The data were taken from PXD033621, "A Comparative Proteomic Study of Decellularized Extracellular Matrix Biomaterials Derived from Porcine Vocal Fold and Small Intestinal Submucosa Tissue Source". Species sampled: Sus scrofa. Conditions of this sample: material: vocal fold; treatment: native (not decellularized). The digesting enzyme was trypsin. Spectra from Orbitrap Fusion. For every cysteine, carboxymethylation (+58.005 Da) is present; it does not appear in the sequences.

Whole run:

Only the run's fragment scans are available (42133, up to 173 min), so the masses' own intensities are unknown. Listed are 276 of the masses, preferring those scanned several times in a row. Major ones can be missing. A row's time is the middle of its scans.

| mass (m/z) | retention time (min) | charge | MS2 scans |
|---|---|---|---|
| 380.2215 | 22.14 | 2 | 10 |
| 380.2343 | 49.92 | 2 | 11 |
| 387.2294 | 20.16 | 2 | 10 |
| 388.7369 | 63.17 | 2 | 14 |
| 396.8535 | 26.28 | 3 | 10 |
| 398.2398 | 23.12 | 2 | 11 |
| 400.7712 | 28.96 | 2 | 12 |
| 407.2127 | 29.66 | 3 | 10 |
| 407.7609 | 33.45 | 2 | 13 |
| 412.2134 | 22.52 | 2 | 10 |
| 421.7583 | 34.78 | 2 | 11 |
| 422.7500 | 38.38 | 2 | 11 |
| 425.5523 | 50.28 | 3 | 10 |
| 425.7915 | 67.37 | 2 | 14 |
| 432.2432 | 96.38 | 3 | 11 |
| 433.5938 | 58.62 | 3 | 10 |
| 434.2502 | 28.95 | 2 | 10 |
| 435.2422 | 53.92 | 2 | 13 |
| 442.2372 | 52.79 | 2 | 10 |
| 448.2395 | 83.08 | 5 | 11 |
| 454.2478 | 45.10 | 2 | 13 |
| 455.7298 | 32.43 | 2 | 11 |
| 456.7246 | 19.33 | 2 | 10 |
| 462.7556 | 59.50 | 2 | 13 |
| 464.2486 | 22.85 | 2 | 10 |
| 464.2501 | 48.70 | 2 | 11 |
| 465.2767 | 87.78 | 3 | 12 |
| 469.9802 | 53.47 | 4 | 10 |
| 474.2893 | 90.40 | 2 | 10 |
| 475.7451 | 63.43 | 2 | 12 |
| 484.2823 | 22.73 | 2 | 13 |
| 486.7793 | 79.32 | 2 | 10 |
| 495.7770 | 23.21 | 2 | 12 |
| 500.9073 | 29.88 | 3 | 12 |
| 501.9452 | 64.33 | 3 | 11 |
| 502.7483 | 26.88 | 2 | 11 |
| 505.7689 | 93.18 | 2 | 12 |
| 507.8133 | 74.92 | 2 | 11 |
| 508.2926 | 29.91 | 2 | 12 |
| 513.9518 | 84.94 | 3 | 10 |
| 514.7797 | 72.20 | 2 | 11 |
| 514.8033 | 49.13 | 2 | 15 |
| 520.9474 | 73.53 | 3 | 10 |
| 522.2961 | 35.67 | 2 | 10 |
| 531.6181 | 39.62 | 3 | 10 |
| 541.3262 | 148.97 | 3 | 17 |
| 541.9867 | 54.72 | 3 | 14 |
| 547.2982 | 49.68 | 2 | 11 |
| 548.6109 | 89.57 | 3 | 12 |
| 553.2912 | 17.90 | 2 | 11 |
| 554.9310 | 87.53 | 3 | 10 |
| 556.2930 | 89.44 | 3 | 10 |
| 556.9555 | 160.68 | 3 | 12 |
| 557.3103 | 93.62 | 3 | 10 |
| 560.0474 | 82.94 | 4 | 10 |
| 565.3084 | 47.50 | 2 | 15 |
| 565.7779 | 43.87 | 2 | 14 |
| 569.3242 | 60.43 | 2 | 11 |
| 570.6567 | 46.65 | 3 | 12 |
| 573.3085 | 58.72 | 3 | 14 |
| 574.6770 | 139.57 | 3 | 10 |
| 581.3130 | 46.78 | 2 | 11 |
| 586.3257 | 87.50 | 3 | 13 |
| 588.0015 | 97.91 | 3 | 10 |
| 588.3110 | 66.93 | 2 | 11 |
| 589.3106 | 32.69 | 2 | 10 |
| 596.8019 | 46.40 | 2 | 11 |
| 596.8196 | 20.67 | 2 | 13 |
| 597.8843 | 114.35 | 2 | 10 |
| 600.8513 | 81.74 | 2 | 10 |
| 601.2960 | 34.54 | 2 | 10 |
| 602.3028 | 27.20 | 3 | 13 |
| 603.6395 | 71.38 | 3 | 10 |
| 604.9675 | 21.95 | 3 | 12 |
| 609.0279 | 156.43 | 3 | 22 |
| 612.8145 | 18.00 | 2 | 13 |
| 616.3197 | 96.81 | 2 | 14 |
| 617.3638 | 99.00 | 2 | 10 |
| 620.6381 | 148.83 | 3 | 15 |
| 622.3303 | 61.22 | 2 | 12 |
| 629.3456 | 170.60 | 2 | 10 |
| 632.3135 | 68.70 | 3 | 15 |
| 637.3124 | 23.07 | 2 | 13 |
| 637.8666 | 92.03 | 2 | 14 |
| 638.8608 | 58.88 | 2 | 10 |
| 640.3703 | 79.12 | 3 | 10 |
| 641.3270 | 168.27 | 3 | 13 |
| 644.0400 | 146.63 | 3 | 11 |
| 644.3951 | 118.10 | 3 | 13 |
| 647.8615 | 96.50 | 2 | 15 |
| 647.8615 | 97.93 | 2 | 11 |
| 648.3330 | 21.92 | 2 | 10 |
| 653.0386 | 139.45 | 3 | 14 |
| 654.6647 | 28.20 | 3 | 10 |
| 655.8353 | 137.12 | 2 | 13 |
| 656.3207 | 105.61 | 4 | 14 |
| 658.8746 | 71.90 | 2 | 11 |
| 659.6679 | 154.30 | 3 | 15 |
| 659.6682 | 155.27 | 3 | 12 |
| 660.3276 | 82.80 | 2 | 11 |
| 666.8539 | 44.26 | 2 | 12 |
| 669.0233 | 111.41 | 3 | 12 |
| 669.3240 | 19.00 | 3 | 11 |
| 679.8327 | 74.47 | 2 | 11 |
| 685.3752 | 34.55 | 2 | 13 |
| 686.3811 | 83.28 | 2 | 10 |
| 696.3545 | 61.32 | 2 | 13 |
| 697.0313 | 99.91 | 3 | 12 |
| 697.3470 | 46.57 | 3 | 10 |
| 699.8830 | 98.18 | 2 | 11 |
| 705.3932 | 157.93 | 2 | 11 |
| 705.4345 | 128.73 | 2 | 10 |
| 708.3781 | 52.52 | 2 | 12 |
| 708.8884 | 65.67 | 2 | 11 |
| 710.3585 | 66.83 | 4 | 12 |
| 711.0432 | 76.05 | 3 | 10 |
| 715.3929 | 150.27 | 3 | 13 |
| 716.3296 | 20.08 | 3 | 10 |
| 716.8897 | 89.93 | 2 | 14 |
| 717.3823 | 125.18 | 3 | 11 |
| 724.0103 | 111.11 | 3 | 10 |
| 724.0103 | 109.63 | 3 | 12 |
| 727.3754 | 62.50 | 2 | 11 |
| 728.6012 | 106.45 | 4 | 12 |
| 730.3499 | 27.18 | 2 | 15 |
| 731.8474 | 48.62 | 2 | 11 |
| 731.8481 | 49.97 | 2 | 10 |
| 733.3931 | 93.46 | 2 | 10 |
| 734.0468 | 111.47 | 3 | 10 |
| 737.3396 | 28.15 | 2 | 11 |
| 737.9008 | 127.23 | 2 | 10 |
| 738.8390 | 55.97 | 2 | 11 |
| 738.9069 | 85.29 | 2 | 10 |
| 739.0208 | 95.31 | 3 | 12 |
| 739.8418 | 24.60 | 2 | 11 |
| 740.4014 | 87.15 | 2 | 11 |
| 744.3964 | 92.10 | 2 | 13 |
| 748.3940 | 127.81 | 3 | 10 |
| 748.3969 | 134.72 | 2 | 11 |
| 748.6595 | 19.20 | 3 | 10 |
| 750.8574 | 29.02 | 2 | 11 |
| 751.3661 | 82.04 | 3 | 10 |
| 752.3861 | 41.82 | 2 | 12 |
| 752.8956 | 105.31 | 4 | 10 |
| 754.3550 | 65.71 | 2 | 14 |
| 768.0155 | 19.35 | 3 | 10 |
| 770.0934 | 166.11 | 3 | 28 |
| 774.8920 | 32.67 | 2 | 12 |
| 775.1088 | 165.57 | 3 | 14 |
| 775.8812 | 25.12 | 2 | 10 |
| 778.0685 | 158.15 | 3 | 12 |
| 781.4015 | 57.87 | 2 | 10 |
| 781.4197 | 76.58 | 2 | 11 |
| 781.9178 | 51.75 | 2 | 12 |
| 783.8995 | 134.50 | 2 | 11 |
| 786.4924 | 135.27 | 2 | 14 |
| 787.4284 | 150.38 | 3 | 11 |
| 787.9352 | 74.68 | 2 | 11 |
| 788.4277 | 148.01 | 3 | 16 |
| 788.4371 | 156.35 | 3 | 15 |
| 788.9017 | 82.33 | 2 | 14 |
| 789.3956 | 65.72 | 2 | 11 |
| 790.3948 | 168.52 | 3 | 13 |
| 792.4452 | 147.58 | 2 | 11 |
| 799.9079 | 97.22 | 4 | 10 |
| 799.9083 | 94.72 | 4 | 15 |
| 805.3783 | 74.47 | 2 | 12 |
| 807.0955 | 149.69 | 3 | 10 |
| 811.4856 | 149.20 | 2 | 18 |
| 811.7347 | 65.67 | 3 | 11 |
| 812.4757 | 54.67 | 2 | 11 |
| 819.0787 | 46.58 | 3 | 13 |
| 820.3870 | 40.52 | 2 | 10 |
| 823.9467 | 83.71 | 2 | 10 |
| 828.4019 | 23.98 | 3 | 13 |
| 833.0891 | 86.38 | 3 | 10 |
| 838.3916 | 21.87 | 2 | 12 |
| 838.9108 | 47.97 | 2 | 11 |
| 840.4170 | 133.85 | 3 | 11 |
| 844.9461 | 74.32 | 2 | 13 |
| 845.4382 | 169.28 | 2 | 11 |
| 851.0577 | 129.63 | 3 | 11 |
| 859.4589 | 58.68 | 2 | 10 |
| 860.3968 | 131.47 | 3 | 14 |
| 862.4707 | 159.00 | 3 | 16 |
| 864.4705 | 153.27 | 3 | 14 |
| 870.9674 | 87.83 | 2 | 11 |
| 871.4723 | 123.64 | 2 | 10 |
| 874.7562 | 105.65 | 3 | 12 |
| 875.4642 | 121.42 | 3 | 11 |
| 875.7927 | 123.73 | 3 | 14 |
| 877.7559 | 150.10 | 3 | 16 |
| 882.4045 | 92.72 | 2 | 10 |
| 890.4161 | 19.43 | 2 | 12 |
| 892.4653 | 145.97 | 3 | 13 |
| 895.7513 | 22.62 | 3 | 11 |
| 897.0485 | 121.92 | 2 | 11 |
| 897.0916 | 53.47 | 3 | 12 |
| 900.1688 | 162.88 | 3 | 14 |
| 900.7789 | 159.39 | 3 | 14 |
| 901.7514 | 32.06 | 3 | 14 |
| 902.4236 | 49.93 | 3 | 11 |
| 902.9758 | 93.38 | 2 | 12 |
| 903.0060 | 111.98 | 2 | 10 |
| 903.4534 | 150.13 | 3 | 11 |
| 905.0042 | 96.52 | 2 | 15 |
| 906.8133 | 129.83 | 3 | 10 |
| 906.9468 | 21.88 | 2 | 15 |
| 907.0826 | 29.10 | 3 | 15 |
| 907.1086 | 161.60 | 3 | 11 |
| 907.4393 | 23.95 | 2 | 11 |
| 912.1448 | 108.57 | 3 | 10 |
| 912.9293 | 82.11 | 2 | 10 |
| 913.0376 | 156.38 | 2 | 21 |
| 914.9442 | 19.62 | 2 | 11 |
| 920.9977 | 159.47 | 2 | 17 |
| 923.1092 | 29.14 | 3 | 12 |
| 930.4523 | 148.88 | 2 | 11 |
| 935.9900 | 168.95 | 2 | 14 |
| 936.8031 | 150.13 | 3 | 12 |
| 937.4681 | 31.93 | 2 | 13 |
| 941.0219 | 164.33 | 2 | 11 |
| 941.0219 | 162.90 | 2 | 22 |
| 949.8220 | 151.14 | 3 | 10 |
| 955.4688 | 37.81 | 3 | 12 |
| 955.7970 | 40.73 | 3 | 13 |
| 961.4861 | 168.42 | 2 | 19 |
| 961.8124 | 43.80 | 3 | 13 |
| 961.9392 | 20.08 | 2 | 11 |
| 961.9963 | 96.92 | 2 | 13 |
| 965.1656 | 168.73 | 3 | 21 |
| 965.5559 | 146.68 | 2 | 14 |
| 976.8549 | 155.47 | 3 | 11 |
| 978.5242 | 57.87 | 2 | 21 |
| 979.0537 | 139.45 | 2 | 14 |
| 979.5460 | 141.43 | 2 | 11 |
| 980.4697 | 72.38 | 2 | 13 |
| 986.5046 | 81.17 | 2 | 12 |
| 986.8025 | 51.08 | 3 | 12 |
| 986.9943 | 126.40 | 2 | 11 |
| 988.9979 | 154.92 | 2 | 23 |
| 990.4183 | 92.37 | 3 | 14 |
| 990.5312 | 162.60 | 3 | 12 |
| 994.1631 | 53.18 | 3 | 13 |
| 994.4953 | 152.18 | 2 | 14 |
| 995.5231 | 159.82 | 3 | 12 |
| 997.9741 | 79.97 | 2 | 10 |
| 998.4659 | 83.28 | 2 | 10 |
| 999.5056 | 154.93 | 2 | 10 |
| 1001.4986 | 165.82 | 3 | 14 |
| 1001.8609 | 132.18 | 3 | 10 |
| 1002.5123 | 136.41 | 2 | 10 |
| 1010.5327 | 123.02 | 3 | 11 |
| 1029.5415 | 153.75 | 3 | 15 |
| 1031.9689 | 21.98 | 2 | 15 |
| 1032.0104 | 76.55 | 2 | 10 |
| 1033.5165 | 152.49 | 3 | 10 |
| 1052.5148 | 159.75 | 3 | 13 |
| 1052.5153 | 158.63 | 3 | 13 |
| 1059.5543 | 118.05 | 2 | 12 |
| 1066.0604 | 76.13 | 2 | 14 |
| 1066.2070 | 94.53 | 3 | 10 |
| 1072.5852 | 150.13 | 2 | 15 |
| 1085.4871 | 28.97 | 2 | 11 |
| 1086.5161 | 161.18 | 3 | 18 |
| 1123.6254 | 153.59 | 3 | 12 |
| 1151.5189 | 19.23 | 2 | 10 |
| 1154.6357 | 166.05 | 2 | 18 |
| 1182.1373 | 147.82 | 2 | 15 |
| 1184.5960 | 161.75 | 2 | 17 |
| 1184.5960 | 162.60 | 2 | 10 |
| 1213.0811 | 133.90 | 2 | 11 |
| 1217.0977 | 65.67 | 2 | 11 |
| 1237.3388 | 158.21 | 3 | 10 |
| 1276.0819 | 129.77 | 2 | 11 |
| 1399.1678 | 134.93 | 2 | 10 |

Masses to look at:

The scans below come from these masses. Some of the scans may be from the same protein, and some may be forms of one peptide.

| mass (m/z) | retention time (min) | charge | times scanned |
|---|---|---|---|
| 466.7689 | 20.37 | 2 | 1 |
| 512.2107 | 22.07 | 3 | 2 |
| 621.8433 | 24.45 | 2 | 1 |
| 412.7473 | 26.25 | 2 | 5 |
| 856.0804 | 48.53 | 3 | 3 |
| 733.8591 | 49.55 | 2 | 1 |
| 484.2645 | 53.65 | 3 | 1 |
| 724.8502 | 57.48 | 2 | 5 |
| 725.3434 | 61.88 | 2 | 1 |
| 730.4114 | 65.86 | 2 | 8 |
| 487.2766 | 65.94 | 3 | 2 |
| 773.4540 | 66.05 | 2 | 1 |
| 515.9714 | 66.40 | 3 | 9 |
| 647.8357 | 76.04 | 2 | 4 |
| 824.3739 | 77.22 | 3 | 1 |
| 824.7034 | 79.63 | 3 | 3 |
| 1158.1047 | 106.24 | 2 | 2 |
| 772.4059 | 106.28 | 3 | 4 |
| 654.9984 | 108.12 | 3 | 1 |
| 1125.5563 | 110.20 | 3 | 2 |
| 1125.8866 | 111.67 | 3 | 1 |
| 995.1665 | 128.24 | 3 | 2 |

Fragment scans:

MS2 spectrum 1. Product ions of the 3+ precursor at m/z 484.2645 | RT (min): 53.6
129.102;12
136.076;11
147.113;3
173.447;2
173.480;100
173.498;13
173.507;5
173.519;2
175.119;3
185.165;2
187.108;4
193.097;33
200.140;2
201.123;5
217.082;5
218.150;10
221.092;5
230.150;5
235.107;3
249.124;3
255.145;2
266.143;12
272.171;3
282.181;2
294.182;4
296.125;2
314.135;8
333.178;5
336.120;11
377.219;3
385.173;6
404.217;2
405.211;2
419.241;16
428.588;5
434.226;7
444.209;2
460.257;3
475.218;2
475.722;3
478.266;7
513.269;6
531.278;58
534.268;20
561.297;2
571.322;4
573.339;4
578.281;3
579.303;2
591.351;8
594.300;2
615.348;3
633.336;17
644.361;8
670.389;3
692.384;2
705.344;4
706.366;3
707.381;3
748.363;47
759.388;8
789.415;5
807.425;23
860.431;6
Peak labels:
- 147.113: y1 +K
- 218.150: y2 +A
- 333.178: y3 +D
- 434.226: y4 +T
- 531.278: y5 +P
- 266.143: y5++
- 644.361: y6 +L
- 759.388: y7 +D
- 860.431: y8 +T
- 230.150: b2 +TK
- 377.219: b3 +F
- 478.266: b4 +T
- 591.351: b5 +I
- 807.425: b7 +TD
- 404.217: b7++
- 129.102: y1-H2O
- 200.140: y2-H2O
- 201.123: y2-NH3
- 513.269: y5-H2O
- 460.257: b4-H2O
- 573.339: b5-H2O
- 789.415: b7-H2O
- 296.125: internal PTD-H2O
- 314.135: internal PTD
- 385.173: internal PTDA
Plausible peptides:
1. TKFTITDLPTDAK: almost certain, 99%
Probably co-isolated: GYDVDFPR/2 at m/z 484.73, with y1 175.119, b2 221.092, y2 272.171, b3 336.120, y3 419.241, y4 534.268, y5 633.336, y6 748.363

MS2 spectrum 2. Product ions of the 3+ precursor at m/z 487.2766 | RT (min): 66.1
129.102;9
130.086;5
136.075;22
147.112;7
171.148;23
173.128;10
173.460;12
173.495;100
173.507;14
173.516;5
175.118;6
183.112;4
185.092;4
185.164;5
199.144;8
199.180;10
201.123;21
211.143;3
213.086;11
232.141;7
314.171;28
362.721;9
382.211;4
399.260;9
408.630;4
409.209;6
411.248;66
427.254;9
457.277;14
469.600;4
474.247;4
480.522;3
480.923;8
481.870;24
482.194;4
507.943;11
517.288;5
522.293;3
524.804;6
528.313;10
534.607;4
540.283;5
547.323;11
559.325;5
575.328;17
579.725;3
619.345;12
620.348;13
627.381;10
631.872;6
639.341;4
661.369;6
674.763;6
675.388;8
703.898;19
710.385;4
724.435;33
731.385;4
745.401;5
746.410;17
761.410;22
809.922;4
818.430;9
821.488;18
Peak labels:
- 147.112: y1 +K
- 457.277: y4 +PNV
- 528.313: y5 +A
- 627.381: y6 +V
- 724.435: y7 +P
- 362.721: y7++
- 821.488: y8 +P
- 411.248: y8++
- 517.288: y10++ +PD
- 199.144: b2 +VV
- 314.171: b3 +D
- 427.254: b4 +I
- 639.341: b6 +PD
- 129.102: y1-H2O
- 130.086: y1-NH3
- 171.148: a2
- 399.260: a4
- 382.211: internal VAPN
- 409.209: internal DPPV
Plausible peptides:
1. VVDIPDPPVAPNVK: almost certain, 99%

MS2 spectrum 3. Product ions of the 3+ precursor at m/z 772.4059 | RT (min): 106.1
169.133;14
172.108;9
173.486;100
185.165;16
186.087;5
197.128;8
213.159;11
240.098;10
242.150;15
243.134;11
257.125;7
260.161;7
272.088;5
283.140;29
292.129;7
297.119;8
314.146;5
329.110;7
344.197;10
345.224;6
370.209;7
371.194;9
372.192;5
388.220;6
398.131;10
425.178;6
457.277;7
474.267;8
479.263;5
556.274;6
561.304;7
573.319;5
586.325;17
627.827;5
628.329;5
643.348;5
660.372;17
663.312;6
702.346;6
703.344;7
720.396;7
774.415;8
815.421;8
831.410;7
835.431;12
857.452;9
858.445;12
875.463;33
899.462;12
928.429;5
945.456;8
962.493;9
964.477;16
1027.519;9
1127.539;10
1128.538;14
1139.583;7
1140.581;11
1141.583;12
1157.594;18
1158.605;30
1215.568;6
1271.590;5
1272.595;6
Peak labels:
- 260.161: y2 +QL
- 388.220: y3 +Q
- 702.346: y6 +EGQ
- 815.421: y7 +L
- 962.493: y8 +F
- 1158.605: y10 +PV
- 213.159: b2 +VI
- 561.304: b5 +YQG
- 660.372: b6 +V
- 774.415: b7 +N
- 875.463: b8 +T
- 1157.594: b11 +PGQ
- 242.150: y2-H2O
- 243.134: y2-NH3
- 370.209: y3-H2O
- 371.194: y3-NH3
- 556.274: y5-NH3
- 1141.583: y10-NH3
- 643.348: b6-NH3
- 857.452: b8-H2O
- 1139.583: b11-H2O
- 185.165: a2
- 283.140: internal PGQ
- 314.146: internal GQQ
- 344.197: internal PVF
- 479.263: internal PGQPV
- 586.325: internal PVFLE
Plausible peptides:
1. VIYQGVNTPGQPVFLEGQQQL: almost certain, 99%

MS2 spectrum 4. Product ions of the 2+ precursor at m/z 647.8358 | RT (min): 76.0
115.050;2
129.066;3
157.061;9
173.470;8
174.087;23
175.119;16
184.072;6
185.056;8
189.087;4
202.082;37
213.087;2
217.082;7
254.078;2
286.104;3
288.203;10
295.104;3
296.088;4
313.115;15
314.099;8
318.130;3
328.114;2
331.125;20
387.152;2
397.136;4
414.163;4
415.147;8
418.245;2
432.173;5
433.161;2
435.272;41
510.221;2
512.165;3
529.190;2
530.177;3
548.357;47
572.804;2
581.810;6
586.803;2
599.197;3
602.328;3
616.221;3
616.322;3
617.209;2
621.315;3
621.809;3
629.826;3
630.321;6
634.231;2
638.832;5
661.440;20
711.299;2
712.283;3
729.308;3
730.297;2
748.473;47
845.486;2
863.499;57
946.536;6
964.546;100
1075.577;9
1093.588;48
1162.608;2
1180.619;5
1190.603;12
Peak labels:
- 175.119: y1 +R
- 288.203: y2 +I
- 435.272: y3 +F
- 548.357: y4 +I
- 661.440: y5 +I
- 748.473: y6 +S
- 863.499: y7 +D
- 964.546: y8 +T
- 1093.588: y9 +E
- 1180.619: y10 +S
- 202.082: b2 +NS
- 331.125: b3 +E
- 432.173: b4 +T
- 634.231: b6 +DS
- 418.245: y3-NH3
- 845.486: y7-H2O
- 946.536: y8-H2O
- 1075.577: y9-H2O
- 1162.608: y10-H2O
- 581.810: y10-H2O++
- 184.072: b2-H2O
- 185.056: b2-NH3
- 313.115: b3-H2O
- 314.099: b3-NH3
- 414.163: b4-H2O
- 415.147: b4-NH3
- 529.190: b5-H2O
- 530.177: b5-NH3
- 616.221: b6-H2O
- 617.209: b6-NH3
- 729.308: b7-H2O
- 730.297: b7-NH3
- 174.087: a2
- 638.832: parent-H2O++
- 189.087: internal SE-CO
- 217.082: internal SE
- 318.130: internal SET
Plausible peptides:
1. NSETDSIIFIR: almost certain, 99%

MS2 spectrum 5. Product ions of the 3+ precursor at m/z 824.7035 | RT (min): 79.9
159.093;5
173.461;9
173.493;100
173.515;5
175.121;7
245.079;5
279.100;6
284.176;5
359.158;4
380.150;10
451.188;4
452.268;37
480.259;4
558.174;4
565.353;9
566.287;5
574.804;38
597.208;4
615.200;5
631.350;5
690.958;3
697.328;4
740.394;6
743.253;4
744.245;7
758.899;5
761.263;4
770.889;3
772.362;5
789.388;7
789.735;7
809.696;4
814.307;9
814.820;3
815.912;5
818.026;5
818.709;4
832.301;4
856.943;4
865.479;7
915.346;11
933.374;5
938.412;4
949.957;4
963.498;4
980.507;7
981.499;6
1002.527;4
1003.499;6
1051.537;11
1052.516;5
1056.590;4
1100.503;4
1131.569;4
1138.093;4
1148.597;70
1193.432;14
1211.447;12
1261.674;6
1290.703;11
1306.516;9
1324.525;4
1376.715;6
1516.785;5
Peak labels:
- 284.176: y2 +HK
- 452.268: y4 +PA
- 565.353: y5 +L
- 865.479: y7 +NW
- 980.507: y8 +D
- 1051.537: y9 +A
- 1148.597: y10 +P
- 574.804: y10++
- 1261.674: y11 +L
- 631.350: y11++
- 1376.715: y12 +D
- 761.263: b7
- 832.301: b8 +A
- 1211.447: b11 +TYD
- 1324.525: b12 +L
- 1131.569: y10-NH3
- 566.287: y10-NH3++
- 558.174: b5-NH3
- 615.200: b6-NH3
- 743.253: b7-H2O
- 744.245: b7-NH3
- 915.346: b9-H2O
- 1193.432: b11-H2O
- 1306.516: b12-H2O
- 818.709: parent-H2O+++
- 245.079: internal DE
- 279.100: internal YD
- 359.158: internal GEAT
- 380.150: internal TYD
- 451.188: internal ATYD
- 159.093: immonium W
Plausible peptides:
1. QSDEN(deam)GEATYDLPADNWLPAHK: almost certain, 99%

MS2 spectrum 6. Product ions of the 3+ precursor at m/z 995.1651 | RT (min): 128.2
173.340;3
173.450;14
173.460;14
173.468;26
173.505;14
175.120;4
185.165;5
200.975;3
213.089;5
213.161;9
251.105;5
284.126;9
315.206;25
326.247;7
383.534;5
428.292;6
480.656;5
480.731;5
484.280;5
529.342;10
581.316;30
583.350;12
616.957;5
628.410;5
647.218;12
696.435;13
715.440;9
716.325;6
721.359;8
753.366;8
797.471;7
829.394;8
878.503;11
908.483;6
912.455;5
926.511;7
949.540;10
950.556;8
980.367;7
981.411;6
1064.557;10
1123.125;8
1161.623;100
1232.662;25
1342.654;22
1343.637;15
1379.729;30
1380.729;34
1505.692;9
Peak labels:
- 315.206: y3 +PAK
- 428.292: y4 +L
- 529.342: y5 +T
- 628.410: y6 +V
- 715.440: y7 +S
- 878.503: y8 +Y
- 949.540: y9 +A
- 1064.557: y10 +D
- 1161.623: y11 +P
- 581.316: y11++
- 1232.662: y12 +A
- 1379.729: y13 +F
- 213.161: b2 +LV
- 326.247: b3 +I
- 583.350: b6 +AN(deam)A
- 696.435: b7 +L
- 797.471: b8 +T
- 1342.654: b13
- 1505.692: b14 +Y
- 185.165: a2
- 213.089: internal PD
- 251.105: internal YS
- 284.126: internal APD
- 1380.729: y13 isotope
Plausible peptides:
1. LVIAN(deam)ALTEDEGDYVFAPDAYSVTLPAK: highly likely, 95%

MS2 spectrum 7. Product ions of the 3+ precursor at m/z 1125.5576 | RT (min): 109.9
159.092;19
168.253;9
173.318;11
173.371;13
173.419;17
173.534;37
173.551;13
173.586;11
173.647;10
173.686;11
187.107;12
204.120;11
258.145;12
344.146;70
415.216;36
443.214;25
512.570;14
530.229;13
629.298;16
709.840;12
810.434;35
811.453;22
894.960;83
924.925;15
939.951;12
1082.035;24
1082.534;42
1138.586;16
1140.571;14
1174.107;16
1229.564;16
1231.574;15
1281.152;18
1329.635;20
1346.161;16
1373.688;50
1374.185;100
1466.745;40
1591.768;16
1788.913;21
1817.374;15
Peak labels:
- 810.434: y7
- 1788.913: y17
- 894.960: y17++
- 1082.035: y20++ +SWT
- 1138.586: y21++ +L
- 1174.107: y22++ +A
- 1373.688: y26++
- 1466.745: y27++ +W
- 344.146: b3 +IDD
- 443.214: b4 +V
- 629.298: b5 +W
- 258.145: y2-NH3
- 415.216: a4
- 159.092: immonium W
- 1082.534: y20++ isotope
- 1374.185: y26++ isotope
Plausible peptides:
1. IDDVWGENVALSWTPPKDDGNAAITGYTIQK: highly likely, 90%

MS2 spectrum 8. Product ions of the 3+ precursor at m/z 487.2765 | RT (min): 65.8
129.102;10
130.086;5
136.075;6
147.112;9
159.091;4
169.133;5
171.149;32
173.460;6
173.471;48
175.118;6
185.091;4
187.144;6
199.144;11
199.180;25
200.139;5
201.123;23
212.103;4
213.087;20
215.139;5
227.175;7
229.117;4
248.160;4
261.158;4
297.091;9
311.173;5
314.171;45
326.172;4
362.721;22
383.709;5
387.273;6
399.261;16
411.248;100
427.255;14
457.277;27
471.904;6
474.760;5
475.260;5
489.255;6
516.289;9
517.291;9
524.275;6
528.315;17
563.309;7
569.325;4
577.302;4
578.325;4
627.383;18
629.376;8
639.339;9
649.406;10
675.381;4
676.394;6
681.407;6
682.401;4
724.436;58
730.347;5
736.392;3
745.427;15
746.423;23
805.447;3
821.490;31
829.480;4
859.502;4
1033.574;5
The same precursor as scan 2 and at about the same time. The peaks in common include scan 2's y4, y5, y6, y7, y7++, y8, y8++ and y10++.
Peak labels:
- 147.112: y1 +K
- 457.277: y4 +PNV
- 528.315: y5 +A
- 627.383: y6 +V
- 724.436: y7 +P
- 362.721: y7++
- 821.490: y8 +P
- 411.248: y8++
- 1033.574: y10 +PD
- 517.291: y10++
- 199.144: b2 +VV
- 314.171: b3 +D
- 427.255: b4 +I
- 639.339: b6 +PD
- 736.392: b7 +P
- 129.102: y1-H2O
- 130.086: y1-NH3
- 171.149: a2
- 399.261: a4
- 185.091: internal PD-CO
- 201.123: internal DI-CO
- 212.103: internal PN
- 213.087: internal PD
- 229.117: internal DI
- 311.173: internal PNV
- 326.172: internal DIP
- 577.302: internal PDPPVA
Plausible peptides:
1. VVDIPDPPVAPNVK: almost certain, 99%

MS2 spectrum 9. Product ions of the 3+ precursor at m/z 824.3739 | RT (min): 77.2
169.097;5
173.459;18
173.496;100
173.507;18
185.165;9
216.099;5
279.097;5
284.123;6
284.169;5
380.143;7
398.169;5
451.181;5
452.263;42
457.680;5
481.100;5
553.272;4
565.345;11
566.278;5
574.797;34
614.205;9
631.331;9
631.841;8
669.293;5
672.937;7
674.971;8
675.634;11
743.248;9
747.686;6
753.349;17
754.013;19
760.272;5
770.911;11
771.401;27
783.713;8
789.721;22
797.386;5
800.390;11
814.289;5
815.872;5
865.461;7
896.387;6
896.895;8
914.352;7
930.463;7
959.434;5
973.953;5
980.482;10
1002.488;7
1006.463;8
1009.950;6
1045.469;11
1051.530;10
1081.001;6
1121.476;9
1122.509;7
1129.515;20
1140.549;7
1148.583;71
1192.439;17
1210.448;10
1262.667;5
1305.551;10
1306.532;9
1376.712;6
Compared with scan 5, the neutral mass is about 0.99 Da lighter. Shared peaks include that scan's y2, y4, y5, y7, y9, y10, y10++ and y12. Shifted by that mass: that scan's b7 to 760.272, b11 to 1210.448.
Peak labels:
- 284.169: y2 +HK
- 452.263: y4 +PA
- 565.345: y5 +L
- 865.461: y7 +NW
- 980.482: y8 +D
- 1051.530: y9 +A
- 1148.583: y10 +P
- 574.797: y10++
- 631.331: y11++ +L
- 1376.712: y12 +D
- 1006.463: y18++
- 216.099: b2 +QS
- 760.272: b7
- 1210.448: b11
- 566.278: y10-NH3++
- 614.205: b6-NH3
- 743.248: b7-NH3
- 814.289: b8-NH3
- 914.352: b9-H2O
- 1192.439: b11-H2O
- 1306.532: b12-NH3
- 284.123: internal PAD
- 380.143: internal TYD
- 398.169: internal PADN
- 451.181: internal ATYD
Plausible peptides:
1. QSDENGEATYDLPADNWLPAHK: almost certain, 99%

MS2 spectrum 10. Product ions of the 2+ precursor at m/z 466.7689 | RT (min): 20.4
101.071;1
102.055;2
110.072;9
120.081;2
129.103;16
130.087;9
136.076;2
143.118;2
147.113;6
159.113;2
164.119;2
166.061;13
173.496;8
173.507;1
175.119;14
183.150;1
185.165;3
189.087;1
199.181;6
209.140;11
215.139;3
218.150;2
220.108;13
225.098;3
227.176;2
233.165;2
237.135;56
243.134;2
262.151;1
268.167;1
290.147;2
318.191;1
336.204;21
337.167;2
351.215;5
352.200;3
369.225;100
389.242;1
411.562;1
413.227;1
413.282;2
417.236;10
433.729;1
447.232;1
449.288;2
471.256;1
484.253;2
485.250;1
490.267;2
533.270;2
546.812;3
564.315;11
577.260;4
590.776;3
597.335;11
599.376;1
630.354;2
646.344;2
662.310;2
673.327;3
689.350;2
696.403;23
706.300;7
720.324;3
Peak labels:
- 175.119: y1 +R
- 369.225: y3 +PP
- 484.253: y4 +D
- 597.335: y5 +I
- 696.403: y6 +V
- 417.236: y7++ +H
- 237.135: b2 +VH
- 336.204: b3 +V
- 449.288: b4 +I
- 564.315: b5 +D
- 351.215: y3-H2O
- 352.200: y3-NH3
- 318.191: b3-H2O
- 209.140: a2
- 110.072: immonium H
Plausible peptides:
1. VHVIDPPR: almost certain, 99%

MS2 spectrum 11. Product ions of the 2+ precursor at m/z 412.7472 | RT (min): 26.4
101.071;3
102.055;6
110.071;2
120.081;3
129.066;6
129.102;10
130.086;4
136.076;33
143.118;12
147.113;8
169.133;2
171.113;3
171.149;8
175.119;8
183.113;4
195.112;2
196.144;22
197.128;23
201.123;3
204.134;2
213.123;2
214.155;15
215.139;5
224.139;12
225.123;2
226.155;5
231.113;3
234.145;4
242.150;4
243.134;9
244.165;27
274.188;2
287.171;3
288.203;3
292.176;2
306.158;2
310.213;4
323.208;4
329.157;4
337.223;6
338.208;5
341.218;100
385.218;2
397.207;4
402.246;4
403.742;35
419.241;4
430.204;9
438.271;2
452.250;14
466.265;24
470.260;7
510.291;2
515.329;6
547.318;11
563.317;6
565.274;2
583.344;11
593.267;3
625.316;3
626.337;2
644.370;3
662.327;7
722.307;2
Peak labels:
- 147.113: y1 +K
- 244.165: y2 +P
- 341.218: y3 +P
- 470.260: y4 +E
- 583.344: y5 +I
- 292.176: y5++
- 242.150: b2 +QI
- 129.102: y1-H2O
- 130.086: y1-NH3
- 226.155: y2-H2O
- 323.208: y3-H2O
- 452.250: y4-H2O
- 224.139: b2-H2O
- 225.123: b2-NH3
- 337.223: b3-H2O
- 338.208: b3-NH3
- 466.265: b4-H2O
- 563.317: b5-H2O
- 101.071: a1
- 214.155: a2
- 403.742: parent-H2O++
- 195.112: internal PP
- 215.139: internal IE-CO
- 243.134: internal IE
- 102.055: immonium E
Plausible peptides:
1. QIIEPPK: almost certain, 99%

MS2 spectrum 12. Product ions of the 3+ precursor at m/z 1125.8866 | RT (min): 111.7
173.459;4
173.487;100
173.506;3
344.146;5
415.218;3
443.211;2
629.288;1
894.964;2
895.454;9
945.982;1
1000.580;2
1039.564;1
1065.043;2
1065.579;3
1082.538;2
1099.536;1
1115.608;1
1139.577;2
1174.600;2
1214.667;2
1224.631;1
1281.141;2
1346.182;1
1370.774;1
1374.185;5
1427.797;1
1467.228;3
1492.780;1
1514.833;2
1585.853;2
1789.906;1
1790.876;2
Compared with scan 7, this peptide measures about 0.99 Da heavier. Recurring here: that scan's b3, b4 and b5. Shifted by that mass, divided by the ion's charge: that scan's y17 to 1789.906, y17++ to 895.454, y20++ to 1082.538, y22++ to 1174.600, y26++ to 1374.185.
Peak labels:
- 1065.579: y10
- 1789.906: y17
- 895.454: y17++
- 945.982: y18++ +T
- 1082.538: y20++ +SW
- 1174.600: y22++ +AL
- 1281.141: y24++ +NV
- 1374.185: y26++ +GE
- 1467.228: y27++ +W
- 344.146: b3 +IDD
- 443.211: b4 +V
- 629.288: b5 +W
- 415.218: a4
Plausible peptides:
1. IDDVWGENVALSWTPPKDDGN(deam)AAITGYTIQK: more likely than not, 75%

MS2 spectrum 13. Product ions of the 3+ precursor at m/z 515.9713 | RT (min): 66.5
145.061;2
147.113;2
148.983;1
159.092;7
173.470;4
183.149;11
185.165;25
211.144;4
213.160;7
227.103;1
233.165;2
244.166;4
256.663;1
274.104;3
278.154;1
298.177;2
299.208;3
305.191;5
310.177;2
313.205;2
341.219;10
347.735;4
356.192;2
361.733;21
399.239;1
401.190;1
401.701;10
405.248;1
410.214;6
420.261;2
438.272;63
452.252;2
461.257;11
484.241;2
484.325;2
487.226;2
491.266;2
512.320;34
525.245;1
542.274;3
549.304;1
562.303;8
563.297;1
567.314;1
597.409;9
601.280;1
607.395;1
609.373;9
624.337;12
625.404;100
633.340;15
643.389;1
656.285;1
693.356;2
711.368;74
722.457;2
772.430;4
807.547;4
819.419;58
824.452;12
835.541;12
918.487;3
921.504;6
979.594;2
Peak labels:
- 147.113: y1 +K
- 244.166: y2 +P
- 341.219: y3 +P
- 438.272: y4 +P
- 567.314: y5 +E
- 624.337: y6 +G
- 711.368: y7 +S
- 356.192: y7++
- 824.452: y8 +I
- 921.504: y9 +P
- 461.257: y9++
- 512.320: b4
- 256.663: b4++
- 625.404: b5 +I
- 313.205: b5++
- 722.457: b6 +P
- 361.733: b6++
- 835.541: b7 +I
- 979.594: b9 +SG
- 420.261: y4-H2O
- 549.304: y5-H2O
- 693.356: y7-H2O
- 452.252: y9-H2O++
- 607.395: b5-H2O
- 484.325: a4
- 597.409: a5
- 807.547: a7
- 145.061: internal SG
- 183.149: internal IP-CO
- 211.144: internal IP
- 227.103: internal EP
- 274.104: internal SGE
- 298.177: internal PIS
- 399.239: internal RLE
- 484.241: internal PISGE
Plausible peptides:
1. LRLEIPISGEPPPK: almost certain, 99%

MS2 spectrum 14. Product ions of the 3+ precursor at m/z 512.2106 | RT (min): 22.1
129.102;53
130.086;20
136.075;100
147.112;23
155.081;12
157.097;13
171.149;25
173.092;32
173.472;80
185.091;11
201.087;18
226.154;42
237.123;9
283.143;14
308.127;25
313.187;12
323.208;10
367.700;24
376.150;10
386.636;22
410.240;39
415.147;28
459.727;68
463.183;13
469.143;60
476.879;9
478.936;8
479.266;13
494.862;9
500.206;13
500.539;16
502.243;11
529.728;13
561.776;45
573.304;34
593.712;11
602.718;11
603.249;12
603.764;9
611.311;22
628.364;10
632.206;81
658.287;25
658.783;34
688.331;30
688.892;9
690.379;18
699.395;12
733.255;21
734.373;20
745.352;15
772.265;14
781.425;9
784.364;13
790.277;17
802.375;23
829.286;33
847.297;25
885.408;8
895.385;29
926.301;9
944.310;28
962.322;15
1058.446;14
Peak labels:
- 147.112: y1 +K
- 308.127: y2 +C
- 469.143: y3 +C
- 632.206: y4 +Y
- 733.255: y5 +T
- 790.277: y6 +G
- 847.297: y7 +G
- 962.322: y8 +D
- 226.154: b2 +KP
- 313.187: b3 +S
- 157.097: b3++
- 410.240: b4 +P
- 573.304: b5 +Y
- 688.331: b6 +D
- 745.352: b7 +G
- 802.375: b8 +G
- 129.102: y1-H2O
- 130.086: y1-NH3
- 772.265: y6-H2O
- 386.636: y6-H2O++
- 829.286: y7-H2O
- 415.147: y7-H2O++
- 944.310: y8-H2O
- 602.718: y10-H2O++
- 784.364: b8-H2O
- 885.408: b9-H2O
- 185.091: internal PS
- 376.150: internal PYD
- 463.183: internal SPYD
- 136.075: immonium Y
Plausible peptides:
1. KPSPYDGGTYCCK: almost certain, 99%

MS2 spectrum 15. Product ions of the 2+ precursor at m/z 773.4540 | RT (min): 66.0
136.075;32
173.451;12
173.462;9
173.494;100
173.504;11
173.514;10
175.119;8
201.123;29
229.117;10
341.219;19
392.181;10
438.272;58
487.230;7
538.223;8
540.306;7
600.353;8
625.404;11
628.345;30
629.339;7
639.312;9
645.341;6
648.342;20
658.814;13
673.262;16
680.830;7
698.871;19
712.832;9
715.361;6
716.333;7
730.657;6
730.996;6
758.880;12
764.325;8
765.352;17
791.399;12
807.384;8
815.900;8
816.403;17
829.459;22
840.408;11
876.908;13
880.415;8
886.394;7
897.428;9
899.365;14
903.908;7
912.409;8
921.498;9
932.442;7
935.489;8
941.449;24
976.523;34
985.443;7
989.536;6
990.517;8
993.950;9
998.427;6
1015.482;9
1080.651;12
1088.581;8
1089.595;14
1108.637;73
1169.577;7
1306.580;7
The same neutral mass as scan 13, in a different charge state and at about the same time. Shared peaks include scan 13's b5, y3, y4 and y9.
Peak labels:
- 341.219: y3 +PPK
- 438.272: y4 +P
- 921.498: y9
- 625.404: b5
- 1108.637: b10
Plausible peptides:
1. LRLEIPISGEPPPK: about even, 60%

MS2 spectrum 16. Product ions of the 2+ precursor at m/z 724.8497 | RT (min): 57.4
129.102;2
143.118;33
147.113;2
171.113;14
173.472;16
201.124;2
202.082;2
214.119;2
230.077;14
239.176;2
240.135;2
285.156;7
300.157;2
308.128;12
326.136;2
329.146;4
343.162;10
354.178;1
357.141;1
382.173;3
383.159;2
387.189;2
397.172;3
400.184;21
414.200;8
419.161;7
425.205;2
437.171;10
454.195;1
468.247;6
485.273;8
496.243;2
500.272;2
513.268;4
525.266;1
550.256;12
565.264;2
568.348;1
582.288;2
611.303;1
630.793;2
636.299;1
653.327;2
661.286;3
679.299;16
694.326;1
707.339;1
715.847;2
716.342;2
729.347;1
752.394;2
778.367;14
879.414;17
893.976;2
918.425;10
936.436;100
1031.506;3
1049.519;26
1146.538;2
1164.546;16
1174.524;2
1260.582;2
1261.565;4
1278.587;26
Peak labels:
- 147.113: y1 +K
- 308.128: y2 +C
- 437.171: y3 +E
- 550.256: y4 +I
- 679.299: y5 +E
- 778.367: y6 +V
- 879.414: y7 +T
- 936.436: y8 +G
- 1049.519: y9 +L
- 525.266: y9++
- 1164.546: y10 +D
- 1278.587: y11 +N
- 171.113: b2 +AV
- 285.156: b3 +N
- 400.184: b4 +D
- 513.268: b5 +L
- 129.102: y1-H2O
- 419.161: y3-H2O
- 661.286: y5-H2O
- 918.425: y8-H2O
- 1031.506: y9-H2O
- 1146.538: y10-H2O
- 1260.582: y11-H2O
- 1261.565: y11-NH3
- 630.793: y11-H2O++
- 382.173: b4-H2O
- 383.159: b4-NH3
- 496.243: b5-NH3
- 653.327: b7-H2O
- 752.394: b8-H2O
- 143.118: a2
- 485.273: a5
- 715.847: parent-H2O++
- 716.342: parent-NH3++
- 201.124: internal TV
- 202.082: internal ND-CO
- 214.119: internal VN
- 230.077: internal ND
- 329.146: internal VND
- 343.162: internal NDL
- 387.189: internal DLGT
Plausible peptides:
1. AVNDLGTVEIECK: almost certain, 99%

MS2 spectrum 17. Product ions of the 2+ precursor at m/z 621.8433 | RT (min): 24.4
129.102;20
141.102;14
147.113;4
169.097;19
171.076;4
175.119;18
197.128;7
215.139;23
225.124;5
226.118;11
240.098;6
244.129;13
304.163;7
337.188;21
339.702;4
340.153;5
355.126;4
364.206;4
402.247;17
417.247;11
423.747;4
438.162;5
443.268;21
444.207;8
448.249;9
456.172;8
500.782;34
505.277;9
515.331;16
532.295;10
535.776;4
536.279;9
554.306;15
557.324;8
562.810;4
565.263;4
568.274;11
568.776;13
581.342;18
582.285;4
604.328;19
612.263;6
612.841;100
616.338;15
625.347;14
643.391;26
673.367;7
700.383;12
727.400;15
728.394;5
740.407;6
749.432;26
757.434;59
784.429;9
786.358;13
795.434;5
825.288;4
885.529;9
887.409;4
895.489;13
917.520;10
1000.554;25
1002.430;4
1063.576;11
Peak labels:
- 175.119: y1 +R
- 402.247: y3 +NI
- 515.331: y4 +I
- 643.391: y5 +Q
- 757.434: y6 +N
- 885.529: y7 +K
- 443.268: y7++
- 1000.554: y8 +D
- 500.782: y8++
- 557.324: y9++ +I
- 740.407: y6-NH3
- 225.124: b2-H2O
- 340.153: b3-H2O
- 582.285: b5-H2O
- 215.139: a2
- 612.841: parent-H2O++
- 244.129: internal DK
Plausible peptides:
1. EIDKNQINIR: almost certain, 99%
Probably co-isolated: KPAAAAAPAPAPAPAPAPAPAPPKEEK/4 at m/z 621.85, with y1 147.113, b7 581.342, y6 727.400, b9 749.432, y8 895.489, b11 917.520, y10 1063.576

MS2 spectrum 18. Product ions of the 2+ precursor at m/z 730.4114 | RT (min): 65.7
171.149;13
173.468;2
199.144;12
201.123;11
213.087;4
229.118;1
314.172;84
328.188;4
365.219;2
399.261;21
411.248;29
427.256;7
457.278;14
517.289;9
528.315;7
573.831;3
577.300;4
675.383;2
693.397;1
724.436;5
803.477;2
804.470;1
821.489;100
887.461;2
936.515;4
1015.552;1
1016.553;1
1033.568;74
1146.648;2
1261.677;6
Same neutral mass as scan 2, at another charge and at about the same time. Recurring here: that scan's b3, b4, y4, y5, y7, y8, y8++ and y10++.
Peak labels:
- 457.278: y4
- 528.315: y5 +A
- 724.436: y7 +PV
- 821.489: y8 +P
- 411.248: y8++
- 936.515: y9 +D
- 1033.568: y10 +P
- 517.289: y10++
- 1146.648: y11 +I
- 573.831: y11++
- 1261.677: y12 +D
- 199.144: b2 +VV
- 314.172: b3 +D
- 427.256: b4 +I
- 804.470: y8-NH3
- 1015.552: y10-H2O
- 171.149: a2
- 399.261: a4
- 201.123: internal DI-CO
- 213.087: internal PD
- 229.118: internal DI
- 328.188: internal VDI
- 365.219: internal PPVA
- 577.300: internal PDPPVA
- 1016.553: y10-H2O isotope
Plausible peptides:
1. VVDIPDPPVAPNVK: almost certain, 99%

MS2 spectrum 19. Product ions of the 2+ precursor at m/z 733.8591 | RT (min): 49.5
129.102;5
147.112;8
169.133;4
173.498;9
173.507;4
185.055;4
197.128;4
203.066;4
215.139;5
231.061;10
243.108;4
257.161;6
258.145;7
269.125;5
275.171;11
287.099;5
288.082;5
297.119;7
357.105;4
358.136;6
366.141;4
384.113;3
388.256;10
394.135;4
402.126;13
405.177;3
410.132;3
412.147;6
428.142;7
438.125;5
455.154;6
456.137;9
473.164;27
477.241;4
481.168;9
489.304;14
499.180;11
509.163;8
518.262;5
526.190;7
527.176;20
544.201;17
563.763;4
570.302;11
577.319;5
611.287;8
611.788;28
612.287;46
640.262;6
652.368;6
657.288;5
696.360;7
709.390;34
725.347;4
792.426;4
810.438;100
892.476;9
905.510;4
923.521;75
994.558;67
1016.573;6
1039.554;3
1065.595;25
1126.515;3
Peak labels:
- 147.112: y1 +K
- 275.171: y2 +Q
- 388.256: y3 +I
- 489.304: y4 +T
- 652.368: y5 +Y
- 709.390: y6 +G
- 810.438: y7 +T
- 923.521: y8 +I
- 994.558: y9 +A
- 1065.595: y10 +A
- 231.061: b2 +DD
- 288.082: b3 +G
- 402.126: b4 +N
- 473.164: b5 +A
- 544.201: b6 +A
- 657.288: b7 +I
- 129.102: y1-H2O
- 257.161: y2-H2O
- 258.145: y2-NH3
- 792.426: y7-H2O
- 905.510: y8-H2O
- 384.113: b4-H2O
- 455.154: b5-H2O
- 456.137: b5-NH3
- 526.190: b6-H2O
- 527.176: b6-NH3
- 640.262: b7-NH3
- 203.066: a2
- 725.347: parent-NH3++
- 197.128: internal IT-H2O
- 215.139: internal IT
- 243.108: internal GNA
- 287.099: internal DGN
- 358.136: internal DGNA
Plausible peptides:
1. DDGNAAITGYTIQK: almost certain, 99%

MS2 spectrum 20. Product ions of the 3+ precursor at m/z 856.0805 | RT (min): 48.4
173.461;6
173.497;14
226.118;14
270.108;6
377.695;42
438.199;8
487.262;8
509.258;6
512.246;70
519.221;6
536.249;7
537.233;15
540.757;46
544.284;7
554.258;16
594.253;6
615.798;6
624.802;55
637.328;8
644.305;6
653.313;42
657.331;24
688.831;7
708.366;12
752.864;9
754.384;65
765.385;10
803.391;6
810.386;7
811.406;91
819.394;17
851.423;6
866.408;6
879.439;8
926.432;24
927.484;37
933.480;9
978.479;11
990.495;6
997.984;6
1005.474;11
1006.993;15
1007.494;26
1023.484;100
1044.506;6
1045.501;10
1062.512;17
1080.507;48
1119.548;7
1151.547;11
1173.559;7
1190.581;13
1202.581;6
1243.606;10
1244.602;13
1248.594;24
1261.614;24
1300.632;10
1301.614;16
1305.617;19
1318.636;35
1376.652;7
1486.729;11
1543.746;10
Peak labels: none
Plausible peptides: unidentified

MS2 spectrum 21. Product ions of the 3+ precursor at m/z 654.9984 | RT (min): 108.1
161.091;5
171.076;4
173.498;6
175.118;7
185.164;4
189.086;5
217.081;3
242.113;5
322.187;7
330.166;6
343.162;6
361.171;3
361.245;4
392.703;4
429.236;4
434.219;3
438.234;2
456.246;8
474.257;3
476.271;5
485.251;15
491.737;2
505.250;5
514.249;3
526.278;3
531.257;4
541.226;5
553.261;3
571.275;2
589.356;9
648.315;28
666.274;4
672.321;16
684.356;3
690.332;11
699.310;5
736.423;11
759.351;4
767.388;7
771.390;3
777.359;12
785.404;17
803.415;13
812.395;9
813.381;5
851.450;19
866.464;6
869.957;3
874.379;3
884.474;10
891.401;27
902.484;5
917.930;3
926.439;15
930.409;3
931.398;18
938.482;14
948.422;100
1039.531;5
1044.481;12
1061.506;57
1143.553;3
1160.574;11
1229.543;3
Peak labels:
- 175.118: y1 +R
- 322.187: y2 +F
- 485.251: y3 +Y
- 648.315: y4 +Y
- 777.359: y5 +E
- 891.401: y6 +N
- 948.422: y7 +G
- 1061.506: y8 +I
- 531.257: y8++
- 1160.574: y9 +V
- 189.086: b2 +TS
- 361.171: b4 +AT
- 474.257: b5 +I
- 690.332: b7 +SE
- 803.415: b8 +L
- 902.484: b9 +V
- 759.351: y5-H2O
- 874.379: y6-NH3
- 930.409: y7-H2O
- 931.398: y7-NH3
- 1044.481: y8-NH3
- 1143.553: y9-NH3
- 171.076: b2-H2O
- 242.113: b3-H2O
- 343.162: b4-H2O
- 456.246: b5-H2O
- 672.321: b7-H2O
- 785.404: b8-H2O
- 884.474: b9-H2O
- 161.091: a2
- 217.081: internal SE
- 330.166: internal ISE
- 429.236: internal SELV
Plausible peptides:
1. TSATISELVIGNEYYFR: almost certain, 99%

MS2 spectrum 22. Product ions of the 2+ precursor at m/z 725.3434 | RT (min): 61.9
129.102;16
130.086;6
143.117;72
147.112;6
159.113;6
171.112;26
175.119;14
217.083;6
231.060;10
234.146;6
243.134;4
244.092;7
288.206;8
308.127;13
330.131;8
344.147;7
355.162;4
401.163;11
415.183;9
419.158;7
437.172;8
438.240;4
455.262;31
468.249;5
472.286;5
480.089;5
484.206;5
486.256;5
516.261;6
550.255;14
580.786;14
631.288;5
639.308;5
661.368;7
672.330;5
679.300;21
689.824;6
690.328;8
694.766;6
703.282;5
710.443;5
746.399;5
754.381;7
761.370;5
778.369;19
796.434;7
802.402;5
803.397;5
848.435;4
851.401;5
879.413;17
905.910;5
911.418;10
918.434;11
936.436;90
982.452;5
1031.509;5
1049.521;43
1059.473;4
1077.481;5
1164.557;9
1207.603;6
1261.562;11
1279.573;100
Compared with scan 16, the neutral mass is about 0.99 Da heavier. The peaks in common include that scan's y3, y4, y5, y6, y7, y8, y9 and y10. Moved by the same mass: that scan's b4 to 401.163, y11 to 1279.573.
Peak labels:
- 147.112: y1 +K
- 308.127: y2 +C
- 437.172: y3 +E
- 550.255: y4 +I
- 679.300: y5 +E
- 778.369: y6 +V
- 879.413: y7 +T
- 936.436: y8 +G
- 1049.521: y9 +L
- 1164.557: y10 +D
- 1279.573: y11 +N(deam)
- 689.824: y12++ +V
- 171.112: b2 +AV
- 401.163: b4 +N(deam)D
- 672.330: b7 +LGT
- 129.102: y1-H2O
- 130.086: y1-NH3
- 419.158: y3-H2O
- 918.434: y8-H2O
- 1031.509: y9-H2O
- 516.261: y9-H2O++
- 1261.562: y11-H2O
- 631.288: y11-H2O++
- 143.117: a2
- 231.060: internal N(deam)D
- 243.134: internal EI
- 330.131: internal VN(deam)D
- 344.147: internal N(deam)DL
- 690.328: y12++ isotope
Plausible peptides:
1. AVN(deam)DLGTVEIECK: almost certain, 99%

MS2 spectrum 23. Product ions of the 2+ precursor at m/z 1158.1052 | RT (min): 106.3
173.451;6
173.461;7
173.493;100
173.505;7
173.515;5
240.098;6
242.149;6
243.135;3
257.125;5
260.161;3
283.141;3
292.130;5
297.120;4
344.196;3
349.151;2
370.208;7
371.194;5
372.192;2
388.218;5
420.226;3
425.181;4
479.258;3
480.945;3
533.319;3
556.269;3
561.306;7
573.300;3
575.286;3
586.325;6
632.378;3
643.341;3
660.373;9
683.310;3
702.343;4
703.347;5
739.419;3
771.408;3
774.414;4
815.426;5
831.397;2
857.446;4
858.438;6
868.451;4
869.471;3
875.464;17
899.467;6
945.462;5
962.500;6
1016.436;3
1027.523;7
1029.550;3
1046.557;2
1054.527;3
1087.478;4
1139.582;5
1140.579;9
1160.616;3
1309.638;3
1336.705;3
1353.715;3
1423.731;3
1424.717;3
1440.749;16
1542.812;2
The same neutral mass as scan 3, in a different charge state and at about the same time. Recurring here: scan 3's b6, b7, b8, y2, y3, y6, y7 and y8.
Peak labels:
- 260.161: y2 +QL
- 388.218: y3 +Q
- 573.300: y5 +GQ
- 702.343: y6 +E
- 815.426: y7 +L
- 962.500: y8 +F
- 1440.749: y13
- 561.306: b5
- 660.373: b6 +V
- 774.414: b7 +N
- 875.464: b8 +T
- 1353.715: b13
- 242.149: y2-H2O
- 243.135: y2-NH3
- 370.208: y3-H2O
- 371.194: y3-NH3
- 556.269: y5-NH3
- 945.462: y8-NH3
- 1423.731: y13-NH3
- 643.341: b6-NH3
- 857.446: b8-H2O
- 858.438: b8-NH3
- 1139.582: b11-H2O
- 1140.579: b11-NH3
- 1336.705: b13-NH3
- 632.378: a6
- 283.141: internal PGQ
- 344.196: internal PVF
- 349.151: internal YQG
- 586.325: internal PVFLE
Plausible peptides:
1. VIYQGVNTPGQPVFLEGQQQL: almost certain, 99%

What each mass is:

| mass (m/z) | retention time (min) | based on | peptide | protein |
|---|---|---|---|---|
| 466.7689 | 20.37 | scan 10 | VHVIDPPR | MYBPC1 |
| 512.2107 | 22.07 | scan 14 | KPSPYDGGTYCCK | MYBPC1 |
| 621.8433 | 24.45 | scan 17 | EIDKNQINIR | MYBPC1 |
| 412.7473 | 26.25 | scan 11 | QIIEPPK | MYBPC1 |
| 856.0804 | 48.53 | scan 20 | unassigned | - |
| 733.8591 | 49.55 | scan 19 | DDGNAAITGYTIQK | MYBPC1 |
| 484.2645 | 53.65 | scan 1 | TKFTITDLPTDAK | MYBPC1 |
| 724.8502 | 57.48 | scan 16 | AVNDLGTVEIECK | MYBPC1 |
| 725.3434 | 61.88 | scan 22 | AVN(deam)DLGTVEIECK | MYBPC1 |
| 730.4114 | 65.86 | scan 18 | VVDIPDPPVAPNVK | MYBPC1 |
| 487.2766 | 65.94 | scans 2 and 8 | VVDIPDPPVAPNVK | MYBPC1 |
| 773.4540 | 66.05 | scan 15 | LRLEIPISGEPPPK (uncertain) | MYBPC1, if the peptide is right |
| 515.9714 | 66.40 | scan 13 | LRLEIPISGEPPPK | MYBPC1 |
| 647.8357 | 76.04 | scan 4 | NSETDSIIFIR | MYBPC1 |
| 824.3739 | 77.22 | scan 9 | QSDENGEATYDLPADNWLPAHK | MYBPC1 |
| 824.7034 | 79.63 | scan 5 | QSDEN(deam)GEATYDLPADNWLPAHK | MYBPC1 |
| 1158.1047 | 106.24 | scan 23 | VIYQGVNTPGQPVFLEGQQQL | MYBPC1 |
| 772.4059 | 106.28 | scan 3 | VIYQGVNTPGQPVFLEGQQQL | MYBPC1 |
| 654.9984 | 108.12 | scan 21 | TSATISELVIGNEYYFR | MYBPC1 |
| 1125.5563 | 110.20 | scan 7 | IDDVWGENVALSWTPPKDDGNAAITGYTIQK | MYBPC1 |
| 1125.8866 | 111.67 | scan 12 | IDDVWGENVALSWTPPKDDGN(deam)AAITGYTIQK (uncertain) | MYBPC1, if the peptide is right |
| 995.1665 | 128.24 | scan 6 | LVIAN(deam)ALTEDEGDYVFAPDAYSVTLPAK | MYBPC1 |

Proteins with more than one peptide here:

- Scans 1, 2, 3, 4, 5, 6, 7, 8, 9, 10, 11, 13, 14, 16, 17, 18, 19, 21, 22 and 23: 15 peptides of Myosin-binding protein C, slow-type (MYBPC1, A0A4X1T308). These scans cover residues 563-598, 618-631, 691-704, 841-862, 868-880, 907-913, 954-974, 1015-1045, 1063-1079, 1183-1208 and 1213-1233 of its 1233 residues. Scans 12 and 15 may belong here too.